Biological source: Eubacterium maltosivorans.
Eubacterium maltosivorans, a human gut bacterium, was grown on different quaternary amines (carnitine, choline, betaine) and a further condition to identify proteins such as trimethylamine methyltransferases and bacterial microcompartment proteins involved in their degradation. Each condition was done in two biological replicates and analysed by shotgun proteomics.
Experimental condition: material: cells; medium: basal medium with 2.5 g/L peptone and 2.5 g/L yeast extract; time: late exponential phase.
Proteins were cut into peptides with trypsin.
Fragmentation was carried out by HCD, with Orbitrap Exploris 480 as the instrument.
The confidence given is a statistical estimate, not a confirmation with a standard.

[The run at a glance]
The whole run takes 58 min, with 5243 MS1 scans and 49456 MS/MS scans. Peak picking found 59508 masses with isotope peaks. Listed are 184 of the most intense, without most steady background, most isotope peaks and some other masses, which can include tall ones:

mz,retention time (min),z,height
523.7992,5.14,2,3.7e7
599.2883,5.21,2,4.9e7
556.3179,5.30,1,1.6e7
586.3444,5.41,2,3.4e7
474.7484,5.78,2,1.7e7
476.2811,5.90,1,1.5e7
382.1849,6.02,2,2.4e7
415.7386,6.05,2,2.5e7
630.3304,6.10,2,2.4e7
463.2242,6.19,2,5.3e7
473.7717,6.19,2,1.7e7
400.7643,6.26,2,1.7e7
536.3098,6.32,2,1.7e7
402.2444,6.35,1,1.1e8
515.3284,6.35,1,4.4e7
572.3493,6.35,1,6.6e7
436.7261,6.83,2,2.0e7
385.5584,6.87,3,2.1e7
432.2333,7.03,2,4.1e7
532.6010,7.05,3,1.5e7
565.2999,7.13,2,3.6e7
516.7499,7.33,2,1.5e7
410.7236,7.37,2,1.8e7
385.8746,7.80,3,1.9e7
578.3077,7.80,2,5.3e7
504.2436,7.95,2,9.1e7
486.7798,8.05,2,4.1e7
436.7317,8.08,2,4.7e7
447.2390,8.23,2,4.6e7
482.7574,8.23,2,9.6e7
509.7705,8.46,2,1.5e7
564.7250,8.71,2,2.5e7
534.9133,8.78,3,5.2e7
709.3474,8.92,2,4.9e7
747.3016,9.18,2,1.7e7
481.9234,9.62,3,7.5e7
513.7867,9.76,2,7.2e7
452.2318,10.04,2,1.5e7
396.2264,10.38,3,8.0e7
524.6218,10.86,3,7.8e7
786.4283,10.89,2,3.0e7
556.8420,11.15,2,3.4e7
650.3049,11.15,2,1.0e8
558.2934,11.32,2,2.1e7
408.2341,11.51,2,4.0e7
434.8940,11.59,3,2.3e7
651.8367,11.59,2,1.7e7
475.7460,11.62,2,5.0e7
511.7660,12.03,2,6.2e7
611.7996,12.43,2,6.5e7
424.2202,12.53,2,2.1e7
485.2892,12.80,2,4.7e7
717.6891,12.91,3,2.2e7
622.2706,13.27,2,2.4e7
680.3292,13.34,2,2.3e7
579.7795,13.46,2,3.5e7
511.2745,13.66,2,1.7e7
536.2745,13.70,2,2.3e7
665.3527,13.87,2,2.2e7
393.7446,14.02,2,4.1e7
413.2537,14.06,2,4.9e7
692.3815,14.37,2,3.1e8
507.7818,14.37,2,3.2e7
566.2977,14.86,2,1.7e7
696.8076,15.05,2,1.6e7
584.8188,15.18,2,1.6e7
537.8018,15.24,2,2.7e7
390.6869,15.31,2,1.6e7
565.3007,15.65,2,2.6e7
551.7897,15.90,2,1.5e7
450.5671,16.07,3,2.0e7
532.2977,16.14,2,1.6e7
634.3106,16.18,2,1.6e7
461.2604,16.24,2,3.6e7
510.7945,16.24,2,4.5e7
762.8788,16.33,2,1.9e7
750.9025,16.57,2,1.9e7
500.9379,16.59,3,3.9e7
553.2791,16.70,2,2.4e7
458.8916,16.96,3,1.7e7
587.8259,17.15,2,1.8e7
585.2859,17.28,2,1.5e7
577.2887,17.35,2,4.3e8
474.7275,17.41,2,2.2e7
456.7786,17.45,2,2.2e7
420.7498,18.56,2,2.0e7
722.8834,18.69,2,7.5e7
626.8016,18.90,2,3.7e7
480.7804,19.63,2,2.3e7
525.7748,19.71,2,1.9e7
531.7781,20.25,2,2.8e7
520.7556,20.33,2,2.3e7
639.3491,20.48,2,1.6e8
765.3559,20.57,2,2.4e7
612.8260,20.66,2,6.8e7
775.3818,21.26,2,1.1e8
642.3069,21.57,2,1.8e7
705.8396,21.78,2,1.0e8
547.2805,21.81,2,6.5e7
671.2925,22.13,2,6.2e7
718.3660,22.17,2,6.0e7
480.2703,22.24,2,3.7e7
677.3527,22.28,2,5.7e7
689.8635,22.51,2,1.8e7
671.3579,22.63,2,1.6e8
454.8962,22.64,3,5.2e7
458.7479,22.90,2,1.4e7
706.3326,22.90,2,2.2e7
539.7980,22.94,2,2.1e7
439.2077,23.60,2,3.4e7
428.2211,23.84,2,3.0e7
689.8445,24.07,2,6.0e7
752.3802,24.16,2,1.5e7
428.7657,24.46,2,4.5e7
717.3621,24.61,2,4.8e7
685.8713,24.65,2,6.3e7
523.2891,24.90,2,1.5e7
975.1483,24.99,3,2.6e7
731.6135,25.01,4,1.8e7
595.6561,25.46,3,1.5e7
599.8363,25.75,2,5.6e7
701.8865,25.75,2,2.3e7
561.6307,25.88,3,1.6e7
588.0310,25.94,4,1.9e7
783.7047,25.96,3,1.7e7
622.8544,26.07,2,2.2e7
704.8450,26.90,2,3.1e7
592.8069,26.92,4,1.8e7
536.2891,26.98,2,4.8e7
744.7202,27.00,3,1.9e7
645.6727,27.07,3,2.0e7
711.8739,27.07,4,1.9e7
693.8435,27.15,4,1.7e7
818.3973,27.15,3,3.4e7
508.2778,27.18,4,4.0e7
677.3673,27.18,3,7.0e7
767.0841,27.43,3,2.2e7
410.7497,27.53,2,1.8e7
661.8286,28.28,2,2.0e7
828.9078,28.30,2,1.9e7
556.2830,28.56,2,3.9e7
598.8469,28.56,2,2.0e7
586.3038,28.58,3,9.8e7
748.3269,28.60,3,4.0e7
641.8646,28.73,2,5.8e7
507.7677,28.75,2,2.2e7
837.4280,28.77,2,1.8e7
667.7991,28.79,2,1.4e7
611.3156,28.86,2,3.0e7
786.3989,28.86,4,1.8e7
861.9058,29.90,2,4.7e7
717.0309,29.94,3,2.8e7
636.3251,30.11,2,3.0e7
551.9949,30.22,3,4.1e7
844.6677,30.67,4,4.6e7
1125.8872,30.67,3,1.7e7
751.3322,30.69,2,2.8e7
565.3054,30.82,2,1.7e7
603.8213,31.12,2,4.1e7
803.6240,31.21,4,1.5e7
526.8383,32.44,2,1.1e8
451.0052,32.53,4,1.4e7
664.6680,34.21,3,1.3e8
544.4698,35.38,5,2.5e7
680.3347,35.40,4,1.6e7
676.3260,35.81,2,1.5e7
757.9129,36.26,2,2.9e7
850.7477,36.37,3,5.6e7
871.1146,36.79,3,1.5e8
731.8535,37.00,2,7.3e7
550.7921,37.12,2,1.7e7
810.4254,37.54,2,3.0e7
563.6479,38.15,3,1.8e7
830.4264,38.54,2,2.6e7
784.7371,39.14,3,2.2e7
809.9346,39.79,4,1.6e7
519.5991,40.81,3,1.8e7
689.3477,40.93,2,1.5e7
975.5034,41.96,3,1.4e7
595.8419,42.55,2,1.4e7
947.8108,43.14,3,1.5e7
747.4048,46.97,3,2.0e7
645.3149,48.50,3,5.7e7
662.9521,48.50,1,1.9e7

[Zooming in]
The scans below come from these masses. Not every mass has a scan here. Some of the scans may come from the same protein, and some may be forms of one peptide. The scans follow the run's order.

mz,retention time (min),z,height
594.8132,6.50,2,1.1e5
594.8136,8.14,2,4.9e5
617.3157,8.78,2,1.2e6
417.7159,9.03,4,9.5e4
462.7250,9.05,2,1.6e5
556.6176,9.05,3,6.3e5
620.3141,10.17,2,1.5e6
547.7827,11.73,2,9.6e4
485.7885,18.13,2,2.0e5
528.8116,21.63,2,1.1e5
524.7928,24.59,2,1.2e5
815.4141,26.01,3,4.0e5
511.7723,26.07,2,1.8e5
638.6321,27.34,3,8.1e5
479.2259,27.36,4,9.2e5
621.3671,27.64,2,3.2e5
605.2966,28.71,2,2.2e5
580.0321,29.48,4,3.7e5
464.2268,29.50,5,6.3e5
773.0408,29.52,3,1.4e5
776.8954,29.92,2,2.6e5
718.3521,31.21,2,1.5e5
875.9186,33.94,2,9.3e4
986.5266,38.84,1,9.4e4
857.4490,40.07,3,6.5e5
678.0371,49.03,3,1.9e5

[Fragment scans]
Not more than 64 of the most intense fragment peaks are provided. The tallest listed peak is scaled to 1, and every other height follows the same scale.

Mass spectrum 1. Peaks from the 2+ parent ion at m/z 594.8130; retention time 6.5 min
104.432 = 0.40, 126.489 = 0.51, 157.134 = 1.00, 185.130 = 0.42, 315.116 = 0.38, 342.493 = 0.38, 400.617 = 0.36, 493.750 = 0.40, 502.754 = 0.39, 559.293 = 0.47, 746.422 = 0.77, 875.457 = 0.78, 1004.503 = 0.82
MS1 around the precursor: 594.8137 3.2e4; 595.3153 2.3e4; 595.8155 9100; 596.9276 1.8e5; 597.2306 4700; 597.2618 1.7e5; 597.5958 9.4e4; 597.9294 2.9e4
Possible sequences:
#1 ALEENSELRK, 90%
Protein: DNA polymerase III subunit alpha (CPZ25_007790, A0A4P9C9A8)
Fragment ions: a2 = 157.13; b2 = 185.13; y8-H2O++ = 493.75; y8++ = 502.75; y9++ = 559.29; y6 = 746.42; y7 = 875.46; y8 = 1004.50

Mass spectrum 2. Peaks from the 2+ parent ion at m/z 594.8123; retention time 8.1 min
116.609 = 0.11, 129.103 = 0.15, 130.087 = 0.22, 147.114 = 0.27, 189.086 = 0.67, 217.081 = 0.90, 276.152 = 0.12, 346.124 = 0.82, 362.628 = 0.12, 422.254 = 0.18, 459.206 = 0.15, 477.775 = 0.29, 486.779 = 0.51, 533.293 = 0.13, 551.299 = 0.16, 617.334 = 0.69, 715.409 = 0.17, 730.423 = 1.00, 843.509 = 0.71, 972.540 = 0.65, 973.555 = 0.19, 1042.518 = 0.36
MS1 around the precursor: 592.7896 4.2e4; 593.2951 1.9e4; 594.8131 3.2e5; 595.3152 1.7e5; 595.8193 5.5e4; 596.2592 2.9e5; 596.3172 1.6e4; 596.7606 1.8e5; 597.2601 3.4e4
Possible sequences:
#1 SEELINRAEK, 99%
Protein: Acetylornithine aminotransferase (argD, A0A4P9C4Y5)
Fragment ions: y1-H2O = 129.10; y1-NH3 = 130.09; y1 = 147.11; a2 = 189.09; b2 = 217.08; y2 = 276.15; b3 = 346.12; y7++ = 422.25; b4 = 459.21; y8-H2O++ = 477.78; y8++ = 486.78; y9++ = 551.30; y5 = 617.33; y6 = 730.42; y7 = 843.51; y8 = 972.54; b9 = 1042.52

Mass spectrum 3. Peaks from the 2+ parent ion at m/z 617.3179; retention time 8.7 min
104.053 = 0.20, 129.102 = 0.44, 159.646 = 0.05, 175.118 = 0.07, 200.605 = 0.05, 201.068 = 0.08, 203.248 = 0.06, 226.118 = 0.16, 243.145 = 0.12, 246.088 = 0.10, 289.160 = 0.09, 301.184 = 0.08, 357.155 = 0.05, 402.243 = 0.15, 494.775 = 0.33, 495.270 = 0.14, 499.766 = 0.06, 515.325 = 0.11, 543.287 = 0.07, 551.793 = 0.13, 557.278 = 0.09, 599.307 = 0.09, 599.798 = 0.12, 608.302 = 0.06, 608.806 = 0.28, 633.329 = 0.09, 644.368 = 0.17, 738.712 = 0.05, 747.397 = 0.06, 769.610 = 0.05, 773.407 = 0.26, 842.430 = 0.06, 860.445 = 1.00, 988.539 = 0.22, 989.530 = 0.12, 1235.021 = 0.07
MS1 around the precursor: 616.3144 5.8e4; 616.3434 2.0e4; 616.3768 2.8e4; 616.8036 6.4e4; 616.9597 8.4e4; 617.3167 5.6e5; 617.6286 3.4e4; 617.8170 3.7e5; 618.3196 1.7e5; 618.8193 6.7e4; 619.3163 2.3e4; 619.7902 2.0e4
Possible sequences:
#1 MNKSEELINR, 99%
Protein: Acetylornithine aminotransferase (argD, A0A4P9C4Y5)
Fragment ions: immonium M = 104.05; y1 = 175.12; internal NK = 243.15; b2 = 246.09; y2 = 289.16; b3-NH3 = 357.16; y3 = 402.24; y8++ = 494.78; y4 = 515.33; y9-NH3++ = 543.29; y9++ = 551.79; precursor-H2O++ = 608.30; precursor-NH3++ = 608.81; y5 = 644.37; y6 = 773.41; y7-H2O = 842.43; y7 = 860.45; y8 = 988.54

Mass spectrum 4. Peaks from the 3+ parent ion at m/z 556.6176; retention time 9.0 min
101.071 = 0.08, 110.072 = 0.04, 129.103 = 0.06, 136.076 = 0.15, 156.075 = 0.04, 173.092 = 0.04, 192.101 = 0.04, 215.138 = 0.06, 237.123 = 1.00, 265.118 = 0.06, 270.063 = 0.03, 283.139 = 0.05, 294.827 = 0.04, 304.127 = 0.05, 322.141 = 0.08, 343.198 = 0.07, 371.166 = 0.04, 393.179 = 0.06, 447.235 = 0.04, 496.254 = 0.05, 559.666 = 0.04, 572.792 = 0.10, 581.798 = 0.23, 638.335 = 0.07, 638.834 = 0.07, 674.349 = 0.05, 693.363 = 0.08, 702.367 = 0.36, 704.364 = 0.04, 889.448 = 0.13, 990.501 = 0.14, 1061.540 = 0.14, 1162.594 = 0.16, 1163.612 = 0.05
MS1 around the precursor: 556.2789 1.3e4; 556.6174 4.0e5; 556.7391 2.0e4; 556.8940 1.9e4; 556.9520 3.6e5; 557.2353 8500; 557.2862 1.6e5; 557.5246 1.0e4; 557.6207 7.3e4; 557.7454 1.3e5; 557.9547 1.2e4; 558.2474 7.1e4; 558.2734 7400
Possible sequences:
#1 TYGAITATGQEKYHK, 99%
Protein: Acetylornithine aminotransferase (argD, A0A4P9C4Y5)
Fragment ions: immonium Q = 101.07; immonium H = 110.07; y1-H2O = 129.10; immonium Y = 136.08; internal TA = 173.09; internal IT = 215.14; a2 = 237.12; b2 = 265.12; b3-H2O = 304.13; b3 = 322.14; internal GAIT = 343.20; b4 = 393.18; y3 = 447.24; y10-H2O++ = 572.79; y10++ = 581.80; y11++ = 638.34; y11++ M+1 = 638.83; y13-H2O++ = 693.36; y13++ = 702.37; y5 = 704.36; y7 = 889.45; y8 = 990.50; y9 = 1061.54; y10 = 1162.59

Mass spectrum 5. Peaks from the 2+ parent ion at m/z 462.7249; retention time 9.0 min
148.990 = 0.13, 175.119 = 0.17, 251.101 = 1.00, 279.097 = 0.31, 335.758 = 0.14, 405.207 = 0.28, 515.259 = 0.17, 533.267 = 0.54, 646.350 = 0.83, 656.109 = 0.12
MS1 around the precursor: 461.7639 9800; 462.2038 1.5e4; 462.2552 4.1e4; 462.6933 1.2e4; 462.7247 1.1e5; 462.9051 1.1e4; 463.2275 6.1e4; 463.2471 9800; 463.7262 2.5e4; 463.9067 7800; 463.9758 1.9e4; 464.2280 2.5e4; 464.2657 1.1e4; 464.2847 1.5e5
Possible sequences:
#1 DYIQTER, 99%
Protein: Aminotransferase (CPZ25_016840, A0A4P9CB96)
Fragment ions: y1 = 175.12; a2 = 251.10; b2 = 279.10; y3 = 405.21; y4-H2O = 515.26; y4 = 533.27; y5 = 646.35

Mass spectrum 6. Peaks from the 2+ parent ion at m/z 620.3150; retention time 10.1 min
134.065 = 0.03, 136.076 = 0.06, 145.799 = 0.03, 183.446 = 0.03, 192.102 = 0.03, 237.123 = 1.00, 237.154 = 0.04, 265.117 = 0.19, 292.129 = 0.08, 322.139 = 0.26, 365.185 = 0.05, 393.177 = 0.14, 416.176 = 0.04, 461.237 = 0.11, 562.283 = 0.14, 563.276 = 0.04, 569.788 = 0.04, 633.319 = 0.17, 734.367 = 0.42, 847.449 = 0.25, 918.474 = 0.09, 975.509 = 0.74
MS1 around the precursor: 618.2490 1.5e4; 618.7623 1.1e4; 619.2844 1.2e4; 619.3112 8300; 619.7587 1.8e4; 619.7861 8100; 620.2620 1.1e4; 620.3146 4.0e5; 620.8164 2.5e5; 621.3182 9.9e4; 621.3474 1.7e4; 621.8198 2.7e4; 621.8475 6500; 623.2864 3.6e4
Relative to scan 4, this peptide measures about 428.22 Da lighter. Recurring here: that scan's b2, b3 and b4. Moved by the same mass: that scan's y7 to 461.24 (y4 here), y8 to 562.28 (y5 here), y9 to 633.32 (y6 here), y10 to 734.37 (y7 here).
Possible sequences:
#1 TYGAITATGQEK, 99%
Protein: Acetylornithine aminotransferase (argD, A0A4P9C4Y5)
Fragment ions: immonium Y = 136.08; a2 = 237.12; b2 = 265.12; internal YGA = 292.13; b3 = 322.14; b4 = 393.18; internal TGQE = 416.18; y4 = 461.24; y5 = 562.28; y11++ = 569.79; y6 = 633.32; y7 = 734.37; y8 = 847.45; y10 = 975.51

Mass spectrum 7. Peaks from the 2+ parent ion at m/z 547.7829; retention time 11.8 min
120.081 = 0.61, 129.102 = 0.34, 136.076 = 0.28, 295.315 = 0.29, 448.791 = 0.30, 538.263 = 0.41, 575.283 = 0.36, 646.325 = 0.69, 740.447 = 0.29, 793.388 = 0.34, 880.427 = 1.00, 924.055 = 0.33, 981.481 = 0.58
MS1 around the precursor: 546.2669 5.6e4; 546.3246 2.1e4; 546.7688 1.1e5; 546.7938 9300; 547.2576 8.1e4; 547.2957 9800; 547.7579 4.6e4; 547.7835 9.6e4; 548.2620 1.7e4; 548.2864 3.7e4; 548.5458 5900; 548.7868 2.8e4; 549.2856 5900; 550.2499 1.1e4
Possible sequences:
#1 LTSFANATNR, 99%
Protein: Chromosome segregation protein SMC (CPZ25_018105, A0A4P9CD47)
Fragment ions: immonium F = 120.08; y5 = 575.28; y6 = 646.33; y7 = 793.39; y8 = 880.43; y9 = 981.48

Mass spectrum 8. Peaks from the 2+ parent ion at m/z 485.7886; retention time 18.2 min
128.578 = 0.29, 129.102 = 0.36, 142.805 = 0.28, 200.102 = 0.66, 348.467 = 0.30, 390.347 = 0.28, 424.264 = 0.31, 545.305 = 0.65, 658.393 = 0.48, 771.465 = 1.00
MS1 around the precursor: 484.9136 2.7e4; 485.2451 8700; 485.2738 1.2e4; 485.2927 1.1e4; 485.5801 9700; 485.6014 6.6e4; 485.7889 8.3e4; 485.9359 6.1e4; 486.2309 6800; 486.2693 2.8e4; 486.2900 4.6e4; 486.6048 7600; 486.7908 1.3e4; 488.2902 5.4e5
Possible sequences:
#1 AQLLLGAER, 90%
Protein: DNA polymerase III subunit alpha (CPZ25_007790, A0A4P9C9A8)
Fragment ions: b2 = 200.10; y5 = 545.31; y6 = 658.39; y7 = 771.47

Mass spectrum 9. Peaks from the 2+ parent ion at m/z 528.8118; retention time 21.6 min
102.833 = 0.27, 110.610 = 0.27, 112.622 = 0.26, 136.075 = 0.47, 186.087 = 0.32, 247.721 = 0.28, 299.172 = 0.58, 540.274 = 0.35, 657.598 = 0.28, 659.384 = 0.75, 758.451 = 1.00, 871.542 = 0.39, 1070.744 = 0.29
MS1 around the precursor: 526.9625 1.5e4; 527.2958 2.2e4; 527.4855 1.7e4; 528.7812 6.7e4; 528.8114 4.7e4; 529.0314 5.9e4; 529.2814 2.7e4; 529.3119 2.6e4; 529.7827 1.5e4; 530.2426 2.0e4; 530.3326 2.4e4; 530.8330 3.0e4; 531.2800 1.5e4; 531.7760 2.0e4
Possible sequences:
#1 NAIVSIVNAR, 90%
Protein: DNA polymerase III subunit alpha (CPZ25_007790, A0A4P9C9A8)
Fragment ions: b2 = 186.09; b3 = 299.17; y6 = 659.38; y7 = 758.45; y8 = 871.54

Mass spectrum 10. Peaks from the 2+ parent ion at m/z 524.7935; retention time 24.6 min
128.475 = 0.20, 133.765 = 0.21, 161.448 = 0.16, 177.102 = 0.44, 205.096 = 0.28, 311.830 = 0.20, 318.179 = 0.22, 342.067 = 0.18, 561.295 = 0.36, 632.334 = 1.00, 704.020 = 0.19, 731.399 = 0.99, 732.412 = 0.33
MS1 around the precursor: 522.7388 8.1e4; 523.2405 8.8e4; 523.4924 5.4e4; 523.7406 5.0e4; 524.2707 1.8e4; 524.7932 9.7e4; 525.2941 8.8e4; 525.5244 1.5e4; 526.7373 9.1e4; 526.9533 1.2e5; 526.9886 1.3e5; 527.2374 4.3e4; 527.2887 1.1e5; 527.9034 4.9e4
Possible sequences:
#1 GFIVAADSLR, 90%
Protein: Mannose-1-phosphate guanyltransferase C-terminal domain-containing protein (CPZ25_010895, A0A4P9CAS4)
Fragment ions: a2 = 177.10; b2 = 205.10; b3 = 318.18; y5 = 561.30; y6 = 632.33; y7 = 731.40

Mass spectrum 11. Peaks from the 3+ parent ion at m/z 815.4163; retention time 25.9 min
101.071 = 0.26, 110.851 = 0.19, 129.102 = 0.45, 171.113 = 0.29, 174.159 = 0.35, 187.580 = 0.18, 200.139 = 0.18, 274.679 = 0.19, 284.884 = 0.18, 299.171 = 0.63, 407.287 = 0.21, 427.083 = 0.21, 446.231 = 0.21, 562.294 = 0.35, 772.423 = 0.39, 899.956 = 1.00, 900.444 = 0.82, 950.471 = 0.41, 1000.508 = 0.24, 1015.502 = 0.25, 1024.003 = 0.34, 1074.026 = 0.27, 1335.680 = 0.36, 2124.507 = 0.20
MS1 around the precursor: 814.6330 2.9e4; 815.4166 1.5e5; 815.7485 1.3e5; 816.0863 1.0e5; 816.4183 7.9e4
Possible sequences:
#1 VAQVFTPGTHASTFGGNPLASAASR, 90%
Protein: Acetylornithine aminotransferase (argD, A0A4P9C4Y5)
Fragment ions: immonium Q = 101.07; b2 = 171.11; b3 = 299.17; y6 = 562.29; y8 = 772.42; y20++ = 950.47; y11 = 1000.51; y21++ = 1024.00

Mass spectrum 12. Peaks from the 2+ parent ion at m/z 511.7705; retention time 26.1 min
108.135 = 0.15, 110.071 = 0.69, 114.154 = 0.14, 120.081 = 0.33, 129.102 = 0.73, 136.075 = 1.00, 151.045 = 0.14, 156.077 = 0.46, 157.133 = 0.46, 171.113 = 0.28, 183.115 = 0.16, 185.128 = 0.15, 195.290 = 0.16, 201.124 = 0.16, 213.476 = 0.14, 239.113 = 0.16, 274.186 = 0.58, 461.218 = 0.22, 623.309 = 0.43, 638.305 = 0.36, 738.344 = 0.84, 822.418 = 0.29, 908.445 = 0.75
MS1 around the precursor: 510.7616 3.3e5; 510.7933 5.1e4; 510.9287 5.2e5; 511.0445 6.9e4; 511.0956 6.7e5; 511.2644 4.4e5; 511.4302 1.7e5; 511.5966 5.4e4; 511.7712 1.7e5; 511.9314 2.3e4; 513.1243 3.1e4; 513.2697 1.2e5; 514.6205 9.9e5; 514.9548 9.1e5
Possible sequences:
#1 IGIDFSDVR via the M+1 peak, 99%
Protein: Chromosome segregation protein SMC (CPZ25_018105, A0A4P9CD47)
Fragment ions: immonium F = 120.08; b2 = 171.11; y2 = 274.19; y5 = 623.31; y6 = 738.34; y8 = 908.45

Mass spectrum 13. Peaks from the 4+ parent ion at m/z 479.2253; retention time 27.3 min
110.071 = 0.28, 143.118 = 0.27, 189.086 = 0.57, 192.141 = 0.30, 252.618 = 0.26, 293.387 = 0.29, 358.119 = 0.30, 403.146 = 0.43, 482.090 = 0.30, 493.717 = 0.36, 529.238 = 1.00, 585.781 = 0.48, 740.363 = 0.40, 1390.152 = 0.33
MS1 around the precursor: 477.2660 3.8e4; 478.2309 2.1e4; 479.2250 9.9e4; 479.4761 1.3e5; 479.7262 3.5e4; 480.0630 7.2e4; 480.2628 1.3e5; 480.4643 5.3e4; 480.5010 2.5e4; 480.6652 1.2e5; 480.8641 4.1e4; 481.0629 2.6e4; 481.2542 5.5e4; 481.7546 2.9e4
Possible sequences:
#1 SEDAVEIIAMDHSFHGR, 90%
Protein: Acetylornithine aminotransferase (argD, A0A4P9C4Y5)
Fragment ions: immonium H = 110.07; a2 = 189.09; b4 = 403.15; y8++ = 493.72; y9++ = 529.24; y10++ = 585.78; y6 = 740.36

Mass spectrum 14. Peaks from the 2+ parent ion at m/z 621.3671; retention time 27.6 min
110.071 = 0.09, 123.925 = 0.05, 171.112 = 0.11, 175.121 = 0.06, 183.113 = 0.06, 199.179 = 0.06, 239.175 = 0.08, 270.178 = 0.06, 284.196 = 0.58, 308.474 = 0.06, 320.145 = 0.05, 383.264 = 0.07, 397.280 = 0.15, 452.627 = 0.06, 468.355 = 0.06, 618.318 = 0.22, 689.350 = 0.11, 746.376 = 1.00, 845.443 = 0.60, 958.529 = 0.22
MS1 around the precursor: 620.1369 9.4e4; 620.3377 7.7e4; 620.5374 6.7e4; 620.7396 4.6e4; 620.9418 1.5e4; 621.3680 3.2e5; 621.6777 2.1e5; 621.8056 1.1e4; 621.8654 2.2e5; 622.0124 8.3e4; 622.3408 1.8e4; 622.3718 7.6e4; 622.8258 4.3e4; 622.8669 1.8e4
Possible sequences:
#1 GLLLVGAGSDAIR, 90%
Protein: Acetylornithine aminotransferase (argD, A0A4P9C4Y5)
Fragment ions: b2 = 171.11; y1 = 175.12; b3 = 284.20; internal LLVG = 383.26; b4 = 397.28; y6 = 618.32; y7 = 689.35; y8 = 746.38; y9 = 845.44; y10 = 958.53

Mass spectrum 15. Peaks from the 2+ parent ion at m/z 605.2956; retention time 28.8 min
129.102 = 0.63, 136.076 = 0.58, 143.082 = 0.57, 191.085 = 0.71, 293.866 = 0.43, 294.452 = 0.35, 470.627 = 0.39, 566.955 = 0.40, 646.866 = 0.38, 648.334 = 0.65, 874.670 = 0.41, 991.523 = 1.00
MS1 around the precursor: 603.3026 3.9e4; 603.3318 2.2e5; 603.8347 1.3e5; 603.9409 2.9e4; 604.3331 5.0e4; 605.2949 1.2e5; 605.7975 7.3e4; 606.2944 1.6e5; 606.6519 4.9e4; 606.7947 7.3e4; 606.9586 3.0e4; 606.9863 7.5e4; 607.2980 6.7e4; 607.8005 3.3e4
Possible sequences:
#1 SMTELMEQLK, 60%
Protein: Bifunctional folate synthesis protein (CPZ25_007290, A0A4V1GLV8), if the peptide is right
Fragment ions: y1-H2O = 129.10; a2 = 191.09; y5 = 648.33; y8 = 991.52

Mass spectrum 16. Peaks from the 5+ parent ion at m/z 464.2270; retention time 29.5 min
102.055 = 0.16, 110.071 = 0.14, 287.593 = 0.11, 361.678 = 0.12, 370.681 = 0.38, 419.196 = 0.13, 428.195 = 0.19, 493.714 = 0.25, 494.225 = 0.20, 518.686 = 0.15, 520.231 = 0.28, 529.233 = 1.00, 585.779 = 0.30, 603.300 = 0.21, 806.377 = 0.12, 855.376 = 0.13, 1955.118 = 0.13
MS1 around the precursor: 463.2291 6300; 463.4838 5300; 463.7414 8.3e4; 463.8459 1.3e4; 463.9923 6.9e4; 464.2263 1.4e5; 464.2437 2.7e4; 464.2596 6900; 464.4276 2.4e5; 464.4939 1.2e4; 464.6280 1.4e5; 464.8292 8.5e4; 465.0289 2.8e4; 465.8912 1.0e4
Compared with scan 13, the neutral mass is about 403.23 Da heavier. Recurring here: that scan's y8++, y9++ and y10++. Shifted by that mass: scan 13's b4 to 806.38 (b7 here).
Possible sequences:
#1 QFKSEDAVEIIAMDHSFHGR, 90%
Protein: Acetylornithine aminotransferase (argD, A0A4P9C4Y5)
Fragment ions: immonium E = 102.06; immonium H = 110.07; y6-H2O++ = 361.68; y6++ = 370.68; y7-H2O++ = 419.20; y7++ = 428.20; y8++ = 493.71; y9-H2O++ = 520.23; y9++ = 529.23; y10++ = 585.78; y5 = 603.30; b7 = 806.38; y7 = 855.38

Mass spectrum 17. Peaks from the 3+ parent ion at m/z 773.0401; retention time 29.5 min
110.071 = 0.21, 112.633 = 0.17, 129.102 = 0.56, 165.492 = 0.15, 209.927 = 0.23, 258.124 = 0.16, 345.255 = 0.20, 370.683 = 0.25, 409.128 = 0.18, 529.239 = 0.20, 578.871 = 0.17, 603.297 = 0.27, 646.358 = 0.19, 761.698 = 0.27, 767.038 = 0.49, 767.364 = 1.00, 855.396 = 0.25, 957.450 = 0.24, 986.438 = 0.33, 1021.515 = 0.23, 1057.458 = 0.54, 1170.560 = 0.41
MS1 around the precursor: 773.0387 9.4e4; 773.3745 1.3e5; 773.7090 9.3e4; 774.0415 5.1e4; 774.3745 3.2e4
The same neutral mass as scan 16, in a different charge state and at about the same time. Shared peaks include that scan's y5, y6++, y7 and y9++.
Possible sequences:
#1 QFKSEDAVEIIAMDHSFHGR, 90%
Protein: Acetylornithine aminotransferase (argD, A0A4P9C4Y5)
Fragment ions: immonium H = 110.07; b2-H2O = 258.12; y6++ = 370.68; y9++ = 529.24; y5 = 603.30; precursor-H2O+++ = 767.04; precursor-NH3+++ = 767.36; y7 = 855.40; y17++ = 957.45; y8 = 986.44; y18++ = 1021.52; y9 = 1057.46; y10 = 1170.56

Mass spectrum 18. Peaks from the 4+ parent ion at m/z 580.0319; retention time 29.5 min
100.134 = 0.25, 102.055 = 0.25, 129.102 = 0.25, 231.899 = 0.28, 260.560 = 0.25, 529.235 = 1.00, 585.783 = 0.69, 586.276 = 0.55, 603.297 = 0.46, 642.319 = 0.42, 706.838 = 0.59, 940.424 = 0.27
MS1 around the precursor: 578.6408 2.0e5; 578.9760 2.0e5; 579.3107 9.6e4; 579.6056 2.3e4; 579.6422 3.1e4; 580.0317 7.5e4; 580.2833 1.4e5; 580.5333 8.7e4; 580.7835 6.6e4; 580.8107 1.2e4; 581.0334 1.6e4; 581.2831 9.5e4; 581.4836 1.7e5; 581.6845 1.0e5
The same neutral mass as scan 16, at another charge and at about the same time. Shared peaks include that scan's y5, y9++ and y10++.
Possible sequences:
#1 QFKSEDAVEIIAMDHSFHGR, 90%
Protein: Acetylornithine aminotransferase (argD, A0A4P9C4Y5)
Fragment ions: immonium E = 102.06; y9++ = 529.24; y10++ = 585.78; y5-NH3 = 586.28; y5 = 603.30; y11++ = 642.32; y12++ = 706.84

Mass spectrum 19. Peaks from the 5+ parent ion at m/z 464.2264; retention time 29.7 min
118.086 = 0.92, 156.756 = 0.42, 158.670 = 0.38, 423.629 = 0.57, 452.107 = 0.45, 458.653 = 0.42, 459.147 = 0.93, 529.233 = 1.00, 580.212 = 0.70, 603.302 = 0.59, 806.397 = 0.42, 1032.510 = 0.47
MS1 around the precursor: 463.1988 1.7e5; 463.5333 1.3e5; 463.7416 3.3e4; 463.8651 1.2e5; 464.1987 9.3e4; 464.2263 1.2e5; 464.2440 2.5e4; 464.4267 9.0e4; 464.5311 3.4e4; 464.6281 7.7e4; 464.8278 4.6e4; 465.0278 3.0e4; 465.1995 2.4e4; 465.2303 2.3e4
Possible sequences:
#1 QFKSEDAVEIIAMDHSFHGR, 60%
Protein: Acetylornithine aminotransferase (argD, A0A4P9C4Y5), if the peptide is right
Fragment ions: y9++ = 529.23; y5 = 603.30

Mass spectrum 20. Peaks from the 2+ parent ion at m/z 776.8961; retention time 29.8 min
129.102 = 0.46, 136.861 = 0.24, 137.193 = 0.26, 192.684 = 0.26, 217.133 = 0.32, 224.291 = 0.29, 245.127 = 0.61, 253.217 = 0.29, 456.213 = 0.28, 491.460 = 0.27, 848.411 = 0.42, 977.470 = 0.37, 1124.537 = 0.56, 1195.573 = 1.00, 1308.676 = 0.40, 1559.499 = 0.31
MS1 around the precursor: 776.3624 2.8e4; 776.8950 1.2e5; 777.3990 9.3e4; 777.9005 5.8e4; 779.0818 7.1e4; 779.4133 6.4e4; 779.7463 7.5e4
Possible sequences:
#1 FPIAFESGNGC[Propionamide]VLK, 35%
Protein: Acetylornithine aminotransferase (argD, A0A4P9C4Y5), if the peptide is right
Fragment ions: y1-H2O = 129.10; a2 = 217.13; b2 = 245.13; y9 = 977.47; y10 = 1124.54; y11 = 1195.57

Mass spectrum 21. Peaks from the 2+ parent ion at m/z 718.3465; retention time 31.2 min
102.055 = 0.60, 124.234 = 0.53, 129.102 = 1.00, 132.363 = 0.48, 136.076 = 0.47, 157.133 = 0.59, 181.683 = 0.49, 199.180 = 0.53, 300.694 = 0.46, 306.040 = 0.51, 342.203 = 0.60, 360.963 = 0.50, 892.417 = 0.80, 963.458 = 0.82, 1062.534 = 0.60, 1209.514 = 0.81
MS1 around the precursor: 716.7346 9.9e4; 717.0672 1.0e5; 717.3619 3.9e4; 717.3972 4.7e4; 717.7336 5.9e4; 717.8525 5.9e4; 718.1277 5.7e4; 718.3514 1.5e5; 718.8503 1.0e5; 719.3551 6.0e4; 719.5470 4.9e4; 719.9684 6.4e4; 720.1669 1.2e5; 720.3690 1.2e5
Possible sequences:
#1 LLDMAESMEGLAR, 85%
Protein: DNA polymerase III subunit alpha (CPZ25_007790, A0A4P9C9A8)
Fragment ions: immonium E = 102.06; a2 = 199.18; b3 = 342.20; y8 = 892.42; y9 = 963.46; y11 = 1209.51

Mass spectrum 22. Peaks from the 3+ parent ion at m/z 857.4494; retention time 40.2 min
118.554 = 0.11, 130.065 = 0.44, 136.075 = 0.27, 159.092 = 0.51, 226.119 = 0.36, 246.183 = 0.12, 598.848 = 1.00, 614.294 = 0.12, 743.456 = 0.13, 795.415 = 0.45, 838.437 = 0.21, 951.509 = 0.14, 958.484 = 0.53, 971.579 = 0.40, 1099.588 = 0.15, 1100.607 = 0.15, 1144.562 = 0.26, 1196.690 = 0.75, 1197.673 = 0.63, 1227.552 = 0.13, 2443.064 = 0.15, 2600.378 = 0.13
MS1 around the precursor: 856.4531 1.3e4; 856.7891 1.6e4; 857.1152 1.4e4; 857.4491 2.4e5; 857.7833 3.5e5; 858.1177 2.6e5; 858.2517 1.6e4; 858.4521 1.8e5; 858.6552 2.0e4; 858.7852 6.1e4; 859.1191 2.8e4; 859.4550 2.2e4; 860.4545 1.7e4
Possible sequences:
#1 IMHVSNLYWTEPQIDAAEILVK, 90%
Protein: Acetylornithine aminotransferase (argD, A0A4P9C4Y5)
Fragment ions: immonium Y = 136.08; immonium W = 159.09; internal PQ = 226.12; y2 = 246.18; y11++ = 598.85; b7 = 795.42; b8 = 958.48; y9 = 971.58; b9 = 1144.56; y11 = 1196.69

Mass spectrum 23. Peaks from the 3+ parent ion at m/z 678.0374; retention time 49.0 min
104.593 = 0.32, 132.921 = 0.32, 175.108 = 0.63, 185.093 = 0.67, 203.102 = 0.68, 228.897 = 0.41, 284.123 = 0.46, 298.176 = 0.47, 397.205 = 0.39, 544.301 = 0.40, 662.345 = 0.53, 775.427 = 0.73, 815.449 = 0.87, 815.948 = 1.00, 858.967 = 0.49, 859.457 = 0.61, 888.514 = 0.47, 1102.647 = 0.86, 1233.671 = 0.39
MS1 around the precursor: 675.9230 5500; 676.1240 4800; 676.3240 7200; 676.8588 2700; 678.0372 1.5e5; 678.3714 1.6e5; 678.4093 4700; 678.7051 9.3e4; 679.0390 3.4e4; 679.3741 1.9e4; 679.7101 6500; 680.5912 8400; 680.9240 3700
Possible sequences:
#1 TTLSPADLMTLLLETEKR, 90%
Protein: Bifunctional folate synthesis protein (CPZ25_007290, A0A4V1GLV8)
Fragment ions: a2 = 175.11; b2-H2O = 185.09; b2 = 203.10; internal PAD = 284.12; b3-H2O = 298.18; internal PADL = 397.21; y5 = 662.35; y6 = 775.43; y14++ = 815.45; y14++ M+1 = 815.95; y15++ = 858.97; y7 = 888.51; y9 = 1102.65; y10 = 1233.67

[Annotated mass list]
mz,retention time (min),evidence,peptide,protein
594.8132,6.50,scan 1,ALEENSELRK,DNA polymerase III subunit alpha (A0A4P9C9A8)
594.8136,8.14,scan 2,SEELINRAEK,argD
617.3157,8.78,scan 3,MNKSEELINR,argD
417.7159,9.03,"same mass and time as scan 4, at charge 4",TYGAITATGQEKYHK,argD
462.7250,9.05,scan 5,DYIQTER,Aminotransferase (A0A4P9CB96)
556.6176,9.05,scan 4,TYGAITATGQEKYHK,argD
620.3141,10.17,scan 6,TYGAITATGQEK,argD
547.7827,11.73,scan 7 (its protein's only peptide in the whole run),LTSFANATNR,Chromosome segregation protein SMC (A0A4P9CD47) (rests on one peptide)
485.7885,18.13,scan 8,AQLLLGAER,DNA polymerase III subunit alpha (A0A4P9C9A8)
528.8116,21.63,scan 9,NAIVSIVNAR,DNA polymerase III subunit alpha (A0A4P9C9A8)
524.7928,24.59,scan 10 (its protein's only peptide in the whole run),GFIVAADSLR,Mannose-1-phosphate guanyltransferase C-terminal domain-containing protein (A0A4P9CAS4) (rests on one peptide)
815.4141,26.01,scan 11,VAQVFTPGTHASTFGGNPLASAASR,argD
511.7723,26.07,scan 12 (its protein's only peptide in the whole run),IGIDFSDVR via the M+1 peak,Chromosome segregation protein SMC (A0A4P9CD47) (rests on one peptide)
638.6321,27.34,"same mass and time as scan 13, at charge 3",SEDAVEIIAMDHSFHGR,argD
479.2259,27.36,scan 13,SEDAVEIIAMDHSFHGR,argD
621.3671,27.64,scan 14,GLLLVGAGSDAIR,argD
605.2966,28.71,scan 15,SMTELMEQLK (uncertain),"Bifunctional folate synthesis protein (A0A4V1GLV8), if the peptide is right"
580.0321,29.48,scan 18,QFKSEDAVEIIAMDHSFHGR,argD
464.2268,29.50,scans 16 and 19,QFKSEDAVEIIAMDHSFHGR,argD
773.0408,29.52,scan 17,QFKSEDAVEIIAMDHSFHGR,argD
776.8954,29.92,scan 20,FPIAFESGNGC[Propionamide]VLK (only a guess),"argD, if the peptide is right"
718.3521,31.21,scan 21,LLDMAESMEGLAR,DNA polymerase III subunit alpha (A0A4P9C9A8)
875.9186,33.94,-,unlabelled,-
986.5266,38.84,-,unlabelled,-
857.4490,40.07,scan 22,IMHVSNLYWTEPQIDAAEILVK,argD
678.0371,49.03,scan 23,TTLSPADLMTLLLETEKR,Bifunctional folate synthesis protein (A0A4V1GLV8)

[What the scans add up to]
- Scans 1, 8, 9 and 21: 4 peptides of DNA polymerase III subunit alpha (CPZ25_007790, A0A4P9C9A8). These scans cover residues 474-483, 494-506, 842-851 and 894-902 of its 1172 residues.
- Scans 2, 3, 4, 6, 11, 13, 14, 16, 17, 18 and 22: 9 peptides of Acetylornithine aminotransferase (argD, A0A4P9C4Y5). These scans cover residues 1-13, 72-93, 123-157, 270-294 and 359-371 of its 394 residues. Scans 19 and 20 may belong here too.
- Scans 7 and 12: 2 peptides of Chromosome segregation protein SMC (CPZ25_018105, A0A4P9CD47). These scans cover residues 17-25 and 337-346 of its 365 residues.